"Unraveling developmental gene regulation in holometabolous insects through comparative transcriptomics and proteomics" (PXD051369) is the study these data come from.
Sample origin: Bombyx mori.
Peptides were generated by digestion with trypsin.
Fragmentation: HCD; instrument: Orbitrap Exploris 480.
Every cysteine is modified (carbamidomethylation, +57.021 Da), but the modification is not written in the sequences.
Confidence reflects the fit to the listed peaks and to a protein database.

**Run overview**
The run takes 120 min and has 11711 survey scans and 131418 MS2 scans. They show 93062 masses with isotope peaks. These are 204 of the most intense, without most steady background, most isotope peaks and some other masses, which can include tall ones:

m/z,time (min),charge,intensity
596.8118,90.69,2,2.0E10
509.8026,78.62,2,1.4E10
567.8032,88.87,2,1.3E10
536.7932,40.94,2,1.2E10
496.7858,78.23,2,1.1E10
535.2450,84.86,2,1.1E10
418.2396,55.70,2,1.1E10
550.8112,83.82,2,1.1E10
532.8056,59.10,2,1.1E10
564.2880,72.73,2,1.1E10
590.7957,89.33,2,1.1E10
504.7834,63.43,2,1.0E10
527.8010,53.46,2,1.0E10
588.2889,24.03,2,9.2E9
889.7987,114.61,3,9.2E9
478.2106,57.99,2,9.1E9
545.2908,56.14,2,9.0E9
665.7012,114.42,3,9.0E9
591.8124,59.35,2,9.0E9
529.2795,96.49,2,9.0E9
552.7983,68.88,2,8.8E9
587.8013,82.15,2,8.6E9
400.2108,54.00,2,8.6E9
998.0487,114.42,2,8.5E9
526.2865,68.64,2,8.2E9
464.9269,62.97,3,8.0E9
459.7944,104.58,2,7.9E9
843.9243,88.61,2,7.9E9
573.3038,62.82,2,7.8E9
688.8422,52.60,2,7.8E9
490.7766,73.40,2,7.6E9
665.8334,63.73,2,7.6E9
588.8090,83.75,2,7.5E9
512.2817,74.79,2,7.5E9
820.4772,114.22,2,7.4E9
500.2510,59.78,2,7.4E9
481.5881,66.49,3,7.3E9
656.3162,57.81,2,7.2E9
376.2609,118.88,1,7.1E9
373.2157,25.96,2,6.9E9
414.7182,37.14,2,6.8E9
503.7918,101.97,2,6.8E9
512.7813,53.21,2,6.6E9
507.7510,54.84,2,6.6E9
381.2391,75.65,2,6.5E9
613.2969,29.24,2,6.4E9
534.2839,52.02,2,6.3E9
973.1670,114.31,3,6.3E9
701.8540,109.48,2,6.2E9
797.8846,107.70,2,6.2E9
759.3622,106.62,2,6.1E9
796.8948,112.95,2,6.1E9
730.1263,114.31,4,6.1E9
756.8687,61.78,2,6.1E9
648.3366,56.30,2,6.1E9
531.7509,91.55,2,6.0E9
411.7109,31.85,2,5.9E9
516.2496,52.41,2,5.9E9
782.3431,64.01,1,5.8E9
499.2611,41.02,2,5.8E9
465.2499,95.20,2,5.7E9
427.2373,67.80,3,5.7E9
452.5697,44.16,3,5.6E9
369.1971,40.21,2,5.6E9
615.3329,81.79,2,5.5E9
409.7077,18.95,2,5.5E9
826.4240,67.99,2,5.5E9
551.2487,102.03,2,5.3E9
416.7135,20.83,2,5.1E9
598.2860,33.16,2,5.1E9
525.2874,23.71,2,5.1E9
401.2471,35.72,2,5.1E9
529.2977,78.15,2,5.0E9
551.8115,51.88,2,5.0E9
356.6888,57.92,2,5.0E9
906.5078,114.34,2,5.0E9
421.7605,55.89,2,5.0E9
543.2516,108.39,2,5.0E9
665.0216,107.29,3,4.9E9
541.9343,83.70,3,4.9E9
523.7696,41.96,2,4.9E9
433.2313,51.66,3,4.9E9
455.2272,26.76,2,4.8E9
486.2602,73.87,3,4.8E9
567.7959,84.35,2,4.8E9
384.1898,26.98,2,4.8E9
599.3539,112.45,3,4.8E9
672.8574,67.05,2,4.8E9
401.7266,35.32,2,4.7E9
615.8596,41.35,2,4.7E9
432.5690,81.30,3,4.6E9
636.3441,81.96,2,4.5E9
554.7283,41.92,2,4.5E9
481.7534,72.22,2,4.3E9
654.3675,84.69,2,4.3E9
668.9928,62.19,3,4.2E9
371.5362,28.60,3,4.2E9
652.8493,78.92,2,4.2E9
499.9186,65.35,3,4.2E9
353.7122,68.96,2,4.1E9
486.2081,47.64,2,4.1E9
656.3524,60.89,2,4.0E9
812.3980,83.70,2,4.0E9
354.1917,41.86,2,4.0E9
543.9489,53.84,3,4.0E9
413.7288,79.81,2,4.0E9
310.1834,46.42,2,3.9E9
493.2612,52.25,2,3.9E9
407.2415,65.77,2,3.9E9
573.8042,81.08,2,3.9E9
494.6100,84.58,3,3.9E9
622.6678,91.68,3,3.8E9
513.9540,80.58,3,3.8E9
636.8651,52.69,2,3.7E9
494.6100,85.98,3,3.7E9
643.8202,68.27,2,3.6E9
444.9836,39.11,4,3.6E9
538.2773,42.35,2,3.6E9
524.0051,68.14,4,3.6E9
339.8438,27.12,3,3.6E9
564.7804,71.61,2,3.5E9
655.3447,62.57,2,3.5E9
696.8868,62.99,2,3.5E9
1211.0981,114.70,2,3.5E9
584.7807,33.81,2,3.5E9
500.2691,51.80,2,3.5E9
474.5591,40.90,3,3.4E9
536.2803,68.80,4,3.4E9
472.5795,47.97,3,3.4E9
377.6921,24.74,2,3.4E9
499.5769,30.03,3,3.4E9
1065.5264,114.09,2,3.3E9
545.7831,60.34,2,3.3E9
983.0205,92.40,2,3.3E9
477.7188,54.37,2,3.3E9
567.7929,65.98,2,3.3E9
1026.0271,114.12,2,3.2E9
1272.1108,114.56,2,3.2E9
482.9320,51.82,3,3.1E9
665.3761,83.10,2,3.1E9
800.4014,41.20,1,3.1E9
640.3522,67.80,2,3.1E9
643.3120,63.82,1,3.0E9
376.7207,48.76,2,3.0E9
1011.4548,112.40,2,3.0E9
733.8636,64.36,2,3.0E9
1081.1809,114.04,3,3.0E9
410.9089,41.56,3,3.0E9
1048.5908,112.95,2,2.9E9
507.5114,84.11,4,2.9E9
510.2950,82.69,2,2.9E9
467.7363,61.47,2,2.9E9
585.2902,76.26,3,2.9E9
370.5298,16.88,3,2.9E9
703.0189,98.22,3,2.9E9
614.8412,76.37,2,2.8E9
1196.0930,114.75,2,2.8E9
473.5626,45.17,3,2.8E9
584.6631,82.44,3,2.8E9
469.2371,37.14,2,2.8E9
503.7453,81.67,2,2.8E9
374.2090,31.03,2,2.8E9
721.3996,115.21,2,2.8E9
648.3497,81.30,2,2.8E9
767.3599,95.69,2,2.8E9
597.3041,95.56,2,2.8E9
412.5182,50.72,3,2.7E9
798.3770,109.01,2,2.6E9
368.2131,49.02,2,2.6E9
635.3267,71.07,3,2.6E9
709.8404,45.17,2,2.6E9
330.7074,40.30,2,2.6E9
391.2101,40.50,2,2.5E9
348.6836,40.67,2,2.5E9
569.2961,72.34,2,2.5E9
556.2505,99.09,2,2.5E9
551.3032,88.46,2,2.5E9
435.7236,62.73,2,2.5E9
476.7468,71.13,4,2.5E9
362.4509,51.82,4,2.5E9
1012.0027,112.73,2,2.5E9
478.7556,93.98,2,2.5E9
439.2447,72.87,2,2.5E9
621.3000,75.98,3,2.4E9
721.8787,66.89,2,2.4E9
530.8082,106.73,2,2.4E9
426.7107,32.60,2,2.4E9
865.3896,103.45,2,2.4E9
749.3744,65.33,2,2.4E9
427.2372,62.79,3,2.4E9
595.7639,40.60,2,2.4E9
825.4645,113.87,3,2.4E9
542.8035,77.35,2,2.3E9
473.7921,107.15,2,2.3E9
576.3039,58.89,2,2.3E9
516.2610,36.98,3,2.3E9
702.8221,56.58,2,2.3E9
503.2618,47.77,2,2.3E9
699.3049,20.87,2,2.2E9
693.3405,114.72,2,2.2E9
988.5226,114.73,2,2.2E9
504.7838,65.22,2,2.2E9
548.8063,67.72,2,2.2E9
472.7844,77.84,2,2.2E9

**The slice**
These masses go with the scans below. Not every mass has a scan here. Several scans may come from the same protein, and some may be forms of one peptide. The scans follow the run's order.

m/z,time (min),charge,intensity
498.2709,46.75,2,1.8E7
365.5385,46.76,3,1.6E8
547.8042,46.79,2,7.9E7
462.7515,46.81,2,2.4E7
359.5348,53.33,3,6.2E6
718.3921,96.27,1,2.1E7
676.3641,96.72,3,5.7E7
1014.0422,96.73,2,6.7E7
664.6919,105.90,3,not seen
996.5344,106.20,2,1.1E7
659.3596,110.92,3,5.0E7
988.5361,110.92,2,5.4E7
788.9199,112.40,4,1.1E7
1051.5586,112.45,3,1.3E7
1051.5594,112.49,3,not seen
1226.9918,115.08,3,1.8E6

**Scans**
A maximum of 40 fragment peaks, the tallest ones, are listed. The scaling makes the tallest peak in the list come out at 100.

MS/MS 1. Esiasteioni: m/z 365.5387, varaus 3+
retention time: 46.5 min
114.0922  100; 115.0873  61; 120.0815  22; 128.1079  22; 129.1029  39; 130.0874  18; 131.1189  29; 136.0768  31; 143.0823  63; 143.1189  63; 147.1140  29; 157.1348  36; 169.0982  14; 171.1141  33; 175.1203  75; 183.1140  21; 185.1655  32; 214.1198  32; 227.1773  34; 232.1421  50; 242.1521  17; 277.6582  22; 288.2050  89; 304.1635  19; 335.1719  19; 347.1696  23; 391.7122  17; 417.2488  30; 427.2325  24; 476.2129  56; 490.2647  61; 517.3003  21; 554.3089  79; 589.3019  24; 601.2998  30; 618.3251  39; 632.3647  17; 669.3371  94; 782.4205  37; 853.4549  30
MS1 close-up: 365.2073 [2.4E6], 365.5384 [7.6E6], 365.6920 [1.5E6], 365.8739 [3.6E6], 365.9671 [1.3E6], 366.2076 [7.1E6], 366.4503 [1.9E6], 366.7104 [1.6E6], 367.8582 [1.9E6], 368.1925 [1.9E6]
Peak identities: y1 +R at 175.12; y2 +E at 304.16; y3 +L at 417.25; y4 +H at 554.31; y4^2+ at 277.66; y5 +D at 669.34; y5^2+ at 335.17; y6 +I at 782.42; y6^2+ at 391.71; y7 +A at 853.45; y7^2+ at 427.23; b2 +VA at 171.11; b3 +A at 242.15; a2 at 143.12; int(AAA) at 214.12
Putative peptide: VAAAIDHLER
Confidence in the match: 99%
Other candidates: none close
Protein: Lipid storage droplets surface-binding protein 2 (100270785, A0A8R2G7F3)

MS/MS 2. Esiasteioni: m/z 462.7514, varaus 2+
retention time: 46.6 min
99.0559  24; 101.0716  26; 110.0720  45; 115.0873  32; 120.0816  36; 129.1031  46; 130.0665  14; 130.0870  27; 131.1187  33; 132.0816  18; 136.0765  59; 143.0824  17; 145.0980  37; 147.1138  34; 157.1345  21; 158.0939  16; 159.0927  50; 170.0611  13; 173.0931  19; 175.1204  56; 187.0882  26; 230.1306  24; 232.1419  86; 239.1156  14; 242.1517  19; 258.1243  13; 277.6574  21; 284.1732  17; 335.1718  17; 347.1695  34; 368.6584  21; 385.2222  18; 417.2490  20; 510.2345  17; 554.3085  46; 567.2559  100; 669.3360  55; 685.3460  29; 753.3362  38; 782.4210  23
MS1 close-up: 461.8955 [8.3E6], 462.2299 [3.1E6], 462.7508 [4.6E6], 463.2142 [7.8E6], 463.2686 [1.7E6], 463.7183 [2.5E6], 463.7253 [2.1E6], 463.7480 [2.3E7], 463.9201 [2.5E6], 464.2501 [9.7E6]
Against scan 1, this peptide measures about 170.11 Da lighter. Recurring here: scan 1's y1, y3, y4, y4^2+, y5, y5^2+ and y6.
Peak identities: y1 +R at 175.12; y3 +LE at 417.25; y4 +H at 554.31; y4^2+ at 277.66; y5 +D at 669.34; y5^2+ at 335.17; y6 +I at 782.42; b2 +AA at 143.08; y1-17 at 158.09; a2 at 115.09; imm(H) at 110.07
Putative peptide: AAIDHLER
Confidence in the match: 99%
Other candidates: none close
Protein: Lipid storage droplets surface-binding protein 2 (100270785, A0A8R2G7F3)

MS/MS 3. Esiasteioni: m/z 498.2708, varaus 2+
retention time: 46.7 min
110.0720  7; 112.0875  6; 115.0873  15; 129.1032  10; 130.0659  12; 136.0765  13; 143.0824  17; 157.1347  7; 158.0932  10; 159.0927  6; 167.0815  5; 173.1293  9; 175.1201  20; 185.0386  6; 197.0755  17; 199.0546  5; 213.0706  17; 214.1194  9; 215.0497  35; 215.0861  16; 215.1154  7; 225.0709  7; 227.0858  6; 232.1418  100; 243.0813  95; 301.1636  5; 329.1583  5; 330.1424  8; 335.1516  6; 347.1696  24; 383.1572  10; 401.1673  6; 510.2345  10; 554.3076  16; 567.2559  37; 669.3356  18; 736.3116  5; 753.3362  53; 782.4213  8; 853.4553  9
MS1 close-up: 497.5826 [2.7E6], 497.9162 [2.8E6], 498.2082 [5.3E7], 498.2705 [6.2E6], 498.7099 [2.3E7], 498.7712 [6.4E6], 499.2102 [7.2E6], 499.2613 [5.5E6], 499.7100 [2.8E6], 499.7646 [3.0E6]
Compared with scan 2, the neutral mass is about 71.04 Da heavier. Recurring here: that scan's b2, y1, y4, y5 and y6.
Peak identities: y1 +R at 175.12; y4 +HLE at 554.31; y5 +D at 669.34; y6 +I at 782.42; y7 +A at 853.46; b2 +AA at 143.08; b3 +A at 214.12; y1-17 at 158.09; a2 at 115.09; imm(H) at 110.07; imm(R-17) at 112.09
Putative peptide: AAAIDHLER
Confidence in the match: 99%
Other candidates: none close
Protein: Lipid storage droplets surface-binding protein 2 (100270785, A0A8R2G7F3)

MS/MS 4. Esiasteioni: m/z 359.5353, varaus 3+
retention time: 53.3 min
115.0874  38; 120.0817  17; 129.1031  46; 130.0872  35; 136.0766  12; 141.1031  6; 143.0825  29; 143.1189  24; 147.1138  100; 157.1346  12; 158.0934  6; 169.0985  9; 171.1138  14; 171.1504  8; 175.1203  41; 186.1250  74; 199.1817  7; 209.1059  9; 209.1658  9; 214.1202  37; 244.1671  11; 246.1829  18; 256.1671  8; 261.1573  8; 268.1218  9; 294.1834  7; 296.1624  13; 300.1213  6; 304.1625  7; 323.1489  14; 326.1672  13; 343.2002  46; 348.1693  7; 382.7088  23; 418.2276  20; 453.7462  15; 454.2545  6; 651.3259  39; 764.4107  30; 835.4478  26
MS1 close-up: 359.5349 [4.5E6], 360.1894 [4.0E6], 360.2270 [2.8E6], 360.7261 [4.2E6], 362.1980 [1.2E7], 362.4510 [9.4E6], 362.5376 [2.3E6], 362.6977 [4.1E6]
Compared with scan 1, the neutral mass is about 18.01 Da lighter. Shared peaks include that scan's b2, y1 and y2. Moved by the same mass, divided by the ion's charge: scan 1's y5 to 651.33, y5^2+ to 326.17, y6 to 764.41, y6^2+ to 382.71, y7 to 835.45.
Peak identities: y1 +R at 175.12; y2 +E at 304.16; y5 +D(-18.01)HL at 651.33; y5^2+ at 326.17; y6 +I at 764.41; y6^2+ at 382.71; y7 +A at 835.45; y7^2+ at 418.23; y8^2+ +A at 453.75; b2 +VA at 171.11; y1-17 at 158.09; a2 at 143.12; int(AAA) at 214.12; int(AAI) at 256.17; int(ID(-18.01)H) at 348.17
Putative peptide: VAAAID(-18.01)HLER
Confidence in the match: 85%
Other candidates: none close
Protein: Lipid storage droplets surface-binding protein 2 (100270785, A0A8R2G7F3)

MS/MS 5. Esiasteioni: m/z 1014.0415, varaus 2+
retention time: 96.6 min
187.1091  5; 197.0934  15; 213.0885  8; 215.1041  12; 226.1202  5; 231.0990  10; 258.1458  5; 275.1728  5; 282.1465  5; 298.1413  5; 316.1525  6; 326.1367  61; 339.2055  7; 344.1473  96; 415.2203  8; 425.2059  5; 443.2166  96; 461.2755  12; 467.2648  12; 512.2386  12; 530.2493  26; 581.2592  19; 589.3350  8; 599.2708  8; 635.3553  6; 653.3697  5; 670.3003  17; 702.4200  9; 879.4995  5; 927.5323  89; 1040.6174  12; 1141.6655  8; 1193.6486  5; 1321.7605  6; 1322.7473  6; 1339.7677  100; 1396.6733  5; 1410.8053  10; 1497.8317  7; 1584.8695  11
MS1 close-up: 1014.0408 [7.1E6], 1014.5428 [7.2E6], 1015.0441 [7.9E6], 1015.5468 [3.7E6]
Peak identities: y2 +QK at 275.17; y4 +SV at 461.28; y5 +Q at 589.34; y6 +L at 702.42; y8 +PQ at 927.53; y9 +L at 1040.62; y10 +T at 1141.67; y12 +PT at 1339.77; y13 +A at 1410.81; y14 +S at 1497.83; y15 +S at 1584.87; b2 +(+42.01)-AT at 215.10; b3 +E at 344.15; b4 +V at 443.22; b5 +S at 530.25; y2-17 at 258.15; y12-18 at 1321.76; y12-17 at 1322.75; b2-18 at 197.09; b3-18 at 326.14; b4-18 at 425.21; b5-18 at 512.24; b6-18 at 599.27; a2 at 187.11; a3 at 316.15; a4 at 415.22; int(TE-18) at 213.09; int(PQ) at 226.12; int(TE) at 231.10; int(LPQ) at 339.21; int(PQLQ) at 467.26; int(PQLQSV) at 653.37
Putative peptide: (+42.01)-ATEVSSAPTTLPQLQSVQK
Confidence in the match: 99%
Other candidates: none close
Protein: Lipid storage droplets surface-binding protein 2 (100270785, A0A8R2G7F3)

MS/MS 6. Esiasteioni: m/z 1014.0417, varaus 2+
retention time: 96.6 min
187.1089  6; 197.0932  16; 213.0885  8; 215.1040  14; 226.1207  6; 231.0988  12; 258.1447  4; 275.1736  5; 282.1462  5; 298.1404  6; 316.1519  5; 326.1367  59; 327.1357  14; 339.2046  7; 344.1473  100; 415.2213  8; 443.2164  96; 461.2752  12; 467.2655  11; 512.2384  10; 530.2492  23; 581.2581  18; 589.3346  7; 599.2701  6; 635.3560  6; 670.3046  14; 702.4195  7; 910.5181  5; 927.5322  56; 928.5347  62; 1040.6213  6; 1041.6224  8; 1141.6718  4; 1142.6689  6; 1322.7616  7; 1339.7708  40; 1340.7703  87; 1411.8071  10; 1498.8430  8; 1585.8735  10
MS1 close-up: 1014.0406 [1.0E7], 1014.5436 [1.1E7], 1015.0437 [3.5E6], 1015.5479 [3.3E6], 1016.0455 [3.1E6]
The same precursor as scan 5 and at about the same time. Shared peaks include scan 5's y2, y4, y5, y6, y8, y9, y10 and y12.
Peak identities: y2 +QK at 275.17; y4 +SV at 461.28; y5 +Q at 589.33; y6 +L at 702.42; y8 +PQ at 927.53; y9 +L at 1040.62; y10 +T at 1141.67; y12 +PT at 1339.77; b2 +(+42.01)-AT at 215.10; b3 +E at 344.15; b4 +V at 443.22; b5 +S at 530.25; y2-17 at 258.14; b2-18 at 197.09; b3-18 at 326.14; b5-18 at 512.24; b6-18 at 599.27; b7-18 at 670.30; a2 at 187.11; a3 at 316.15; a4 at 415.22; int(TE-18) at 213.09; int(PQ) at 226.12; int(TE) at 231.10; int(LPQ) at 339.20; int(PQLQ) at 467.27; y8 iso1 at 928.53; y9 iso1 at 1041.62; y10 iso1 at 1142.67
Putative peptide: (+42.01)-ATEVSSAPTTLPQLQSVQK
Confidence in the match: 99%
Other candidates: none close
Protein: Lipid storage droplets surface-binding protein 2 (100270785, A0A8R2G7F3)

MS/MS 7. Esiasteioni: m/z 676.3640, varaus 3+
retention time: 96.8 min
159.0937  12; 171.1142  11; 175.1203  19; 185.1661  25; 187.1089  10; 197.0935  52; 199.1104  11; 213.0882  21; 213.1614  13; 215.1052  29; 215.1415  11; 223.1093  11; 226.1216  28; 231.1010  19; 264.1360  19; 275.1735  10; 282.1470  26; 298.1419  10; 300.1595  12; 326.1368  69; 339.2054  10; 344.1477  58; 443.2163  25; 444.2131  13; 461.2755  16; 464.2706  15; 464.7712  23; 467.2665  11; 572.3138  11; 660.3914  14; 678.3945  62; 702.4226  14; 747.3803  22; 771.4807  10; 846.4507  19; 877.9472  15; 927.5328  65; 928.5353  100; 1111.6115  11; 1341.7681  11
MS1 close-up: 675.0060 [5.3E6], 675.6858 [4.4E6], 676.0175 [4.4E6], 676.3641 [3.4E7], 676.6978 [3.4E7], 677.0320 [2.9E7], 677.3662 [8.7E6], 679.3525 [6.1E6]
Same neutral mass as scan 6, at another charge and at about the same time. Shared peaks include that scan's b2, b3, b4, y2, y4, y6 and y8.
Peak identities: y2 +QK at 275.17; y4 +SV at 461.28; y6 +LQ at 702.42; y8 +PQ at 927.53; y8^2+ at 464.27; b2 +(+42.01)-AT at 215.11; b3 +E at 344.15; b4 +V at 443.22; y5-17 at 572.31; b2-18 at 197.09; b3-18 at 326.14; a2 at 187.11; int(PTT-18) at 282.15; int(PTT) at 300.16; int(LPQ) at 339.21; int(PQLQ) at 467.27
Putative peptide: (+42.01)-ATEVSSAPTTLPQLQSVQK
Confidence in the match: 90%
Other candidates: none close
Protein: Lipid storage droplets surface-binding protein 2 (100270785, A0A8R2G7F3)

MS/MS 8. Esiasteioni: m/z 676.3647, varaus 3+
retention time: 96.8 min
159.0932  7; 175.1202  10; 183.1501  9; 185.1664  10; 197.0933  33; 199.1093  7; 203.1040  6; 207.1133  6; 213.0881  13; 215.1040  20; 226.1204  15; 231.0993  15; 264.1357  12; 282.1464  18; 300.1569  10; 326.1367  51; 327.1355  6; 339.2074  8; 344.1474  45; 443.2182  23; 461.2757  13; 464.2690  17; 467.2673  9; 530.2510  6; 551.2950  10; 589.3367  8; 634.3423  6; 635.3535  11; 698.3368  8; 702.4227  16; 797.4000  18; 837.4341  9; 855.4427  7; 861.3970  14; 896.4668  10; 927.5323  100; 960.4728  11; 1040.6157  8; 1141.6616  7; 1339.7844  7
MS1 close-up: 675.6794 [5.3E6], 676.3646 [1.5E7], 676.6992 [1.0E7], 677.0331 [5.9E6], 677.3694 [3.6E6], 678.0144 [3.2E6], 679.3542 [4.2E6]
Same precursor as scan 7 and at about the same time. Recurring here: scan 7's b2, b3, b4, y4, y6, y8 and y8^2+.
Peak identities: y4 at 461.28; y5 +Q at 589.34; y6 +L at 702.42; y8 +PQ at 927.53; y8^2+ at 464.27; y9 +L at 1040.62; y10 +T at 1141.66; y12 +PT at 1339.78; b2 +(+42.01)-AT at 215.10; b3 +E at 344.15; b4 +V at 443.22; b5 +S at 530.25; b2-18 at 197.09; b3-18 at 326.14; int(PT) at 199.11; int(TT) at 203.10; int(TE-18) at 213.09; int(PQ) at 226.12; int(TE) at 231.10; int(PTT-18) at 282.15; int(PTT) at 300.16; int(LPQ) at 339.21; int(PQLQ) at 467.27
Putative peptide: (+42.01)-ATEVSSAPTTLPQLQSVQK
Confidence in the match: 99%
Other candidates: none close
Protein: Lipid storage droplets surface-binding protein 2 (100270785, A0A8R2G7F3)
Probably co-isolated: IVSM(+15.99)HALSPIVYM(+15.99)NYVR, 3+, precursor 675.68. Ions: y1 at 175.12; y4 at 551.30; y5 at 698.34; b8 at 855.44; y6 at 861.40; y7 at 960.47

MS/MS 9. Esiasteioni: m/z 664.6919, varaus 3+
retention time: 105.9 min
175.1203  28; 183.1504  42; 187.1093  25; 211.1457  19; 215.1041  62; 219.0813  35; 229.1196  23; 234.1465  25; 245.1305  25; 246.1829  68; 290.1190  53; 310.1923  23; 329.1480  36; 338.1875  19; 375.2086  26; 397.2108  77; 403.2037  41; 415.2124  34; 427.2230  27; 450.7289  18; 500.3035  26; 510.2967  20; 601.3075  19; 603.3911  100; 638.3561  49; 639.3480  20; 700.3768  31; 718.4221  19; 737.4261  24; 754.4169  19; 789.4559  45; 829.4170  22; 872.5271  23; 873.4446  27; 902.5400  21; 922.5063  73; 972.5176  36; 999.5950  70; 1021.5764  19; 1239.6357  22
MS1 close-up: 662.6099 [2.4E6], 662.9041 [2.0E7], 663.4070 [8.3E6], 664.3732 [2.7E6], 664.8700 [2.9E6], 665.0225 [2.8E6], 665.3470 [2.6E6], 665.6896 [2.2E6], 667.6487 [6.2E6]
Peak identities: y2 +SK at 234.15; y3 +Y at 397.21; y4 +I at 510.30; y6 +GA at 638.36; y7 +V at 737.43; y9 +GQ at 922.51; y10 +V at 1021.58; b2 +AM(+15.99) at 219.08; b3 +A at 290.12; b4 +I at 403.20; b6 +PT at 601.31; b7 +V at 700.38; b8 +E at 829.42; a4 at 375.21; int(PTVE) at 427.22
Putative peptide: AM(+15.99)AIPTVEAAVGQVGAIYSK
Confidence in the match: 99%
Other candidates: none close
Protein: Lipid storage droplets surface-binding protein 2 (100270785, A0A8R2G7F3)
Probably co-isolated: VDNPIADPFIKV, 2+, precursor 664.37. Ions: b2 at 215.10; y2 at 246.18; b3 at 329.15; y5 at 603.39; y6 at 718.42; y7 at 789.46; y8 at 902.54; y9 at 999.60

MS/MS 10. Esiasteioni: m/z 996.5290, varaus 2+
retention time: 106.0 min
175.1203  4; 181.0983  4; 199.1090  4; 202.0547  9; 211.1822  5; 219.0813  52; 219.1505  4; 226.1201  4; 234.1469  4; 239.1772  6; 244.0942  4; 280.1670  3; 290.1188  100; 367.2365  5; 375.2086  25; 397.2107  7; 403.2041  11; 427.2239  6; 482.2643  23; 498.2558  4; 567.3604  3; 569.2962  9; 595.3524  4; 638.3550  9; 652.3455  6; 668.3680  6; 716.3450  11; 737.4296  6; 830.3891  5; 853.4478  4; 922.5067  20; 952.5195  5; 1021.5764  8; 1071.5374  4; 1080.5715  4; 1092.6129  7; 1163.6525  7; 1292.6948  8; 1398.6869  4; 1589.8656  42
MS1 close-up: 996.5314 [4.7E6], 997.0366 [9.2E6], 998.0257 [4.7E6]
The same neutral mass as scan 9, at another charge and at about the same time. The peaks in common include that scan's b3, b4, y2, y3, y6, y7, y9 and y10.
Peak identities: y2 +SK at 234.15; y3 +Y at 397.21; y6 +GAI at 638.36; y7 +V at 737.43; y9 +GQ at 922.51; y10 +V at 1021.58; y11 +A at 1092.61; y12 +A at 1163.65; y13 +E at 1292.69; y16 +PTV at 1589.87; b2 +AM(+15.99) at 219.08; b3 +A at 290.12; b4 +I at 403.20; b3-64 at 226.12; a4 at 375.21; int(PT-18) at 181.10; int(PT) at 199.11; int(PTVE) at 427.22; int(PTVEA) at 498.26; int(PTVEAA) at 569.30
Putative peptide: AM(+15.99)AIPTVEAAVGQVGAIYSK
Confidence in the match: 99%
Other candidates: none close
Protein: Lipid storage droplets surface-binding protein 2 (100270785, A0A8R2G7F3)

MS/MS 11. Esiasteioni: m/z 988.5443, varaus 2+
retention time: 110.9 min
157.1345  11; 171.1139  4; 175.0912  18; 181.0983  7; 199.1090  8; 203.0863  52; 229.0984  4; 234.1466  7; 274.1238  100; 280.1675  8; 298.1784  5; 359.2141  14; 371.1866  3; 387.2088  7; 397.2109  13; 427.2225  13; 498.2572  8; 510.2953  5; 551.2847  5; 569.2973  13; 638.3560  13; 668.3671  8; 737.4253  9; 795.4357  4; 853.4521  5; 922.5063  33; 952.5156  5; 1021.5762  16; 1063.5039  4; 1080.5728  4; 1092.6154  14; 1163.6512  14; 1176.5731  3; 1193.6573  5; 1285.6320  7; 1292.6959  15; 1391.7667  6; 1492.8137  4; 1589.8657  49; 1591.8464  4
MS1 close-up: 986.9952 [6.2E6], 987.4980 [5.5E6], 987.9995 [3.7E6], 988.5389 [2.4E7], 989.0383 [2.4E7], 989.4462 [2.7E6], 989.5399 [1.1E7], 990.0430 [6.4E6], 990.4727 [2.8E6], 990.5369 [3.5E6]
Relative to scan 10, the neutral mass is about 15.97 Da lighter. Recurring here: that scan's y6, y7, y9, y10, y11, y12, y13 and y16.
Peak identities: y2 +SK at 234.15; y3 +Y at 397.21; y4 +I at 510.30; y6 +GA at 638.36; y7 +V at 737.43; y9 +GQ at 922.51; y10 +V at 1021.58; y11 +A at 1092.62; y12 +A at 1163.65; y13 +E at 1292.70; y14 +V at 1391.77; y15 +T at 1492.81; y16 +P at 1589.87; y16^2+ at 795.44; b2 +AM at 203.09; b3 +A at 274.12; b4 +I at 387.21; a2 at 175.09; a4 at 359.21; int(AV) at 171.11; int(PT-18) at 181.10; int(PT) at 199.11; int(PTV-18) at 280.17; int(PTV) at 298.18; int(PTVE) at 427.22; int(PTVEA) at 498.26; int(PTVEAA) at 569.30
Putative peptide: AMAIPTVEAAVGQVGAIYSK
Confidence in the match: 90%
Other candidates: none close
Protein: Lipid storage droplets surface-binding protein 2 (100270785, A0A8R2G7F3)

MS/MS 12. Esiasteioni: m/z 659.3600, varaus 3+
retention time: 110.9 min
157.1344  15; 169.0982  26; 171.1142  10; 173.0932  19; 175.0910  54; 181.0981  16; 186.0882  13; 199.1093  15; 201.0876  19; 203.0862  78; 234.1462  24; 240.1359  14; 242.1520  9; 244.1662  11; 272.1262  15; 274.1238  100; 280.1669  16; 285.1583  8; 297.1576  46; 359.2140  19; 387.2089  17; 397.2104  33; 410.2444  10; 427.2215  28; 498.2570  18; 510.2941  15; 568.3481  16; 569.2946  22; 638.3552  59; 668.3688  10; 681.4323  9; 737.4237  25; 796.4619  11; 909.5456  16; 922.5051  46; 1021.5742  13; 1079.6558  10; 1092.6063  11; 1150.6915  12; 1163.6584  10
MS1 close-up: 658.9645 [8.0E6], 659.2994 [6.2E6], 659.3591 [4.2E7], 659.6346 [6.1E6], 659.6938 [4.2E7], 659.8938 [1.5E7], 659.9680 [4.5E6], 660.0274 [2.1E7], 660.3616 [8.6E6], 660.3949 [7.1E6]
Same neutral mass as scan 11, in a different charge state and at about the same time. Recurring here: scan 11's y3, y4, y6, y7, y9, y10, y11 and y12.
Peak identities: y2 +SK at 234.15; y3 +Y at 397.21; y3^2+ at 199.11; y4 +I at 510.29; y6 +GA at 638.36; y7 +V at 737.42; y9 +GQ at 922.51; y10 +V at 1021.57; y11 +A at 1092.61; y12 +A at 1163.66; b2 +AM at 203.09; b3 +A at 274.12; b4 +I at 387.21; a2 at 175.09; a4 at 359.21; int(AV) at 171.11; int(EA-28) at 173.09; int(GQ) at 186.09; int(EA) at 201.09; int(AAV) at 242.15; int(EAA) at 272.13; int(VGQ) at 285.16; int(PTVE) at 427.22; int(PTVEA) at 498.26; int(PTVEAA) at 569.29
Putative peptide: AMAIPTVEAAVGQVGAIYSK
Confidence in the match: 99%
Other candidates: none close
Protein: Lipid storage droplets surface-binding protein 2 (100270785, A0A8R2G7F3)

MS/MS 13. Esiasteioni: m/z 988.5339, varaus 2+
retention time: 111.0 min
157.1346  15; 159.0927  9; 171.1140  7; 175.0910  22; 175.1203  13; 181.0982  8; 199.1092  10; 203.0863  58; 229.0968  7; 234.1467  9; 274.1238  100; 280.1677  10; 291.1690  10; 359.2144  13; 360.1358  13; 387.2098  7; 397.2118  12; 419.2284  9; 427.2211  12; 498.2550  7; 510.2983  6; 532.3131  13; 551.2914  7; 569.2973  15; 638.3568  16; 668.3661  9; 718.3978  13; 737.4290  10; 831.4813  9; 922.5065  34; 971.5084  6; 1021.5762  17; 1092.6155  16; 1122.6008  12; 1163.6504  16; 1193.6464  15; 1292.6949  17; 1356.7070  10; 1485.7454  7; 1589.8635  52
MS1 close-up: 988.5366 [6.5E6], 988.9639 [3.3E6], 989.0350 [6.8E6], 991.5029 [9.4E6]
The same neutral mass as scan 12, in a different charge state and at about the same time. The peaks in common include scan 12's y3, y4, y6, y7, y9, y10, y11 and y12.
Peak identities: y2 +SK at 234.15; y3 +Y at 397.21; y4 +I at 510.30; y6 +GA at 638.36; y7 +V at 737.43; y9 +GQ at 922.51; y10 +V at 1021.58; y11 +A at 1092.62; y12 +A at 1163.65; y13 +E at 1292.69; y16 +PTV at 1589.86; b2 +AM at 203.09; b3 +A at 274.12; b4 +I at 387.21; a2 at 175.09; a4 at 359.21; int(AV) at 171.11; int(PT-18) at 181.10; int(PT) at 199.11; int(PTVE) at 427.22; int(PTVEAA) at 569.30
Putative peptide: AMAIPTVEAAVGQVGAIYSK
Confidence in the match: 99%
Other candidates: none close
Protein: Lipid storage droplets surface-binding protein 2 (100270785, A0A8R2G7F3)

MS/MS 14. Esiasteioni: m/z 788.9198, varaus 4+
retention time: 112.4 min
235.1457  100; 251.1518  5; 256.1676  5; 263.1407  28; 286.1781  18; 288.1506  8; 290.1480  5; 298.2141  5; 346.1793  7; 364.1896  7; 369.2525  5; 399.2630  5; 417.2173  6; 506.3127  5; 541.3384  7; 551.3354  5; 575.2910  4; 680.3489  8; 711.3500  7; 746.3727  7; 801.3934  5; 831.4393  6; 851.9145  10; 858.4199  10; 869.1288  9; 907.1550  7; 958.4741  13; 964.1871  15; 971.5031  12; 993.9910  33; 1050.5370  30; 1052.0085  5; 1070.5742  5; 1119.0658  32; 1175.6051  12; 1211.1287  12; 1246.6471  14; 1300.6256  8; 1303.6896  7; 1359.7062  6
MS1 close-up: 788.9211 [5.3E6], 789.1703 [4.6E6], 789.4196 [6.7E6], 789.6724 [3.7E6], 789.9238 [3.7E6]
Peak identities: y2 +DR at 290.15; y4 +RE at 575.29; y4^2+ at 288.15; y13^2+ at 801.39; y14^2+ +T at 851.91; y16^2+ +NV at 958.47; y17^2+ +A at 993.99; y18^2+ +L at 1050.54; y19^2+ +H at 1119.07; y19^3+ at 746.37; y20^2+ +L at 1175.61; y21^2+ +A at 1211.13; y22^2+ +A at 1246.65; y22^3+ at 831.44; y23^3+ +L at 869.13; y26^3+ +TAL at 964.19; b2 +YV at 263.14; b3 +T at 364.19; b3-18 at 346.18; b4-18 at 417.22; a2 at 235.15; int(LH) at 251.15; int(LAA) at 256.17; int(TAL) at 286.18; int(ALL) at 298.21; int(ALLA) at 369.25; int(TALL) at 399.26
Putative peptide: YVTALLAALHLANVTSLQQQQQADREDR
Confidence in the match: 99%
Other candidates: none close
Protein: a variant or close relative of Lipid storage droplets surface-binding protein 2 (100270785, A0A8R2G7F3)

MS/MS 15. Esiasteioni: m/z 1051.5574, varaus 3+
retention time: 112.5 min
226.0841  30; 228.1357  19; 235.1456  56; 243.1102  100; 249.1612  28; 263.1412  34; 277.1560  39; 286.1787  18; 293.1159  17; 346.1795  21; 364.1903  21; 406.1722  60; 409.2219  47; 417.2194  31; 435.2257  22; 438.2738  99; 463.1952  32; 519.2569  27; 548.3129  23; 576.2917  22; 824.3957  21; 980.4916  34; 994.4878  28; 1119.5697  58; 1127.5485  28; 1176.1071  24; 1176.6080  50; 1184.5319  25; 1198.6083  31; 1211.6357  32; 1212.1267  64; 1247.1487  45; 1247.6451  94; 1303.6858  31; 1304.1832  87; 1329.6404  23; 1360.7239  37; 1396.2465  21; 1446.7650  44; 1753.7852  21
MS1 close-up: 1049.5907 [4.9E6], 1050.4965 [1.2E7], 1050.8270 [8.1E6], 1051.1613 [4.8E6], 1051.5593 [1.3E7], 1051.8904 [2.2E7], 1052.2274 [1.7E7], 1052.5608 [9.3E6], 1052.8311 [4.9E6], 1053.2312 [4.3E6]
Peak identities: b2 +YV at 263.14; b3 +T at 364.19; b4 +A at 435.23; b5 +L at 548.31; b3-18 at 346.18; b4-18 at 417.22; a2 at 235.15
Putative peptide: YVTALLAALHLANVTSLQQQQQADREDR
Confidence in the match: 60%
Other candidates: none close
Protein: a variant or close relative of Lipid storage droplets surface-binding protein 2 (100270785, A0A8R2G7F3), if the peptide is right

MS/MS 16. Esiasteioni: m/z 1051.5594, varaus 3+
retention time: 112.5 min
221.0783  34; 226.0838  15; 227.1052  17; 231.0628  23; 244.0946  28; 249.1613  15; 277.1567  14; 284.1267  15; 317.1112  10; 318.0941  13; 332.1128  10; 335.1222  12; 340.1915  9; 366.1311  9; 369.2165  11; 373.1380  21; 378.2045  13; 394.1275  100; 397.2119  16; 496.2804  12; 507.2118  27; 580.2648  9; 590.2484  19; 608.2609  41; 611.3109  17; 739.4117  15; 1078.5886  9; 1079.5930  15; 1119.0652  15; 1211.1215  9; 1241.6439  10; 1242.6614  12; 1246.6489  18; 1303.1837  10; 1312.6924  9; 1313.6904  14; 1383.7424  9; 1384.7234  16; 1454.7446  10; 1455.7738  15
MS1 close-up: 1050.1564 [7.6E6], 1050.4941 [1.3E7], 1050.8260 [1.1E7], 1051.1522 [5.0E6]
Same neutral mass as scan 14, at another charge and at about the same time. Shared peaks include scan 14's y19^2+, y21^2+ and y22^2+.
Peak identities: y19^2+ at 1119.07; y21^2+ +AL at 1211.12; y22^2+ +A at 1246.65; y23^2+ +L at 1303.18
Putative peptide: YVTALLAALHLANVTSLQQQQQADREDR
Confidence in the match: 60%
Other candidates: none close
Protein: a variant or close relative of Lipid storage droplets surface-binding protein 2 (100270785, A0A8R2G7F3), if the peptide is right

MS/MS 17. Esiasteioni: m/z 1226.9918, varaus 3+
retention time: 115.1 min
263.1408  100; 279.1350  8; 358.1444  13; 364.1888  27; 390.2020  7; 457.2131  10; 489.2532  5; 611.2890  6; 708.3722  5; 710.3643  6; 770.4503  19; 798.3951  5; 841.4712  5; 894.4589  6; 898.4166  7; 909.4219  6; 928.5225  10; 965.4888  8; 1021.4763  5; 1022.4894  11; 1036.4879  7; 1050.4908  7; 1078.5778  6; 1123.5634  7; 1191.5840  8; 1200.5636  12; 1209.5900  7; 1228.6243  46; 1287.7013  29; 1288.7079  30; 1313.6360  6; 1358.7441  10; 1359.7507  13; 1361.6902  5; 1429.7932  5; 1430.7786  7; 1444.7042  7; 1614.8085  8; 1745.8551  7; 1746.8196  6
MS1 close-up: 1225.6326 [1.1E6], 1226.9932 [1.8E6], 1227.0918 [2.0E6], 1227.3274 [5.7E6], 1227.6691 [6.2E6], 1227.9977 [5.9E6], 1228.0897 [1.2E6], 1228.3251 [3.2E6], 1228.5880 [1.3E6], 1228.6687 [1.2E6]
Peak identities: y4 at 390.20; y8 at 770.45; y9 +A at 841.47; y10 +S at 928.52; y13 +PYV at 1287.70; y14 +A at 1358.74; y15 +A at 1429.79; b7 at 708.37; b8 +W at 894.46; b9 +A at 965.49; b10 +L at 1078.58; y13 iso1 at 1288.71; y14 iso1 at 1359.75
Putative peptide: GAHSLLEWALSTAEAGVVLAATTAAPYVSAPLAVGDAK
Confidence in the match: 90%
Other candidates: none close
Protein: Lipid storage droplets surface-binding protein 2 (100270785, A0A8R2G7F3)

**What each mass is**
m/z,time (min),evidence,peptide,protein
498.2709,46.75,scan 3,AAAIDHLER,Lipid storage droplets surface-binding protein 2 (A0A8R2G7F3)
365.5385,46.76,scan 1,VAAAIDHLER,Lipid storage droplets surface-binding protein 2 (A0A8R2G7F3)
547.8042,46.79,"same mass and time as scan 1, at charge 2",VAAAIDHLER,Lipid storage droplets surface-binding protein 2 (A0A8R2G7F3)
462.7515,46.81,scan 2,AAIDHLER,Lipid storage droplets surface-binding protein 2 (A0A8R2G7F3)
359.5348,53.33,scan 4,VAAAID(-18.01)HLER,Lipid storage droplets surface-binding protein 2 (A0A8R2G7F3)
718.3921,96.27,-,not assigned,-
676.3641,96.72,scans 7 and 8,(+42.01)-ATEVSSAPTTLPQLQSVQK,Lipid storage droplets surface-binding protein 2 (A0A8R2G7F3)
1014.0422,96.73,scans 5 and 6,(+42.01)-ATEVSSAPTTLPQLQSVQK,Lipid storage droplets surface-binding protein 2 (A0A8R2G7F3)
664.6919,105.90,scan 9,AM(+15.99)AIPTVEAAVGQVGAIYSK,Lipid storage droplets surface-binding protein 2 (A0A8R2G7F3)
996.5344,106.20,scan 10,AM(+15.99)AIPTVEAAVGQVGAIYSK,Lipid storage droplets surface-binding protein 2 (A0A8R2G7F3)
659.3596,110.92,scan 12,AMAIPTVEAAVGQVGAIYSK,Lipid storage droplets surface-binding protein 2 (A0A8R2G7F3)
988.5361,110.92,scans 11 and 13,AMAIPTVEAAVGQVGAIYSK,Lipid storage droplets surface-binding protein 2 (A0A8R2G7F3)
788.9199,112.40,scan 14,YVTALLAALHLANVTSLQQQQQADREDR,a variant or close relative of Lipid storage droplets surface-binding protein 2 (A0A8R2G7F3)
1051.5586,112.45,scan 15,YVTALLAALHLANVTSLQQQQQADREDR (uncertain),"a variant or close relative of Lipid storage droplets surface-binding protein 2 (A0A8R2G7F3), if the peptide is right"
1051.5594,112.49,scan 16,YVTALLAALHLANVTSLQQQQQADREDR (uncertain),"a variant or close relative of Lipid storage droplets surface-binding protein 2 (A0A8R2G7F3), if the peptide is right"
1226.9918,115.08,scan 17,GAHSLLEWALSTAEAGVVLAATTAAPYVSAPLAVGDAK,Lipid storage droplets surface-binding protein 2 (A0A8R2G7F3)

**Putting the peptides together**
- Scans 1, 2, 3, 4, 5, 6, 7, 8, 9, 10, 11, 12, 13, 14 and 17: 7 peptides of Lipid storage droplets surface-binding protein 2 (100270785, A0A8R2G7F3) or of its close relatives. Scans 15 and 16 may belong here too.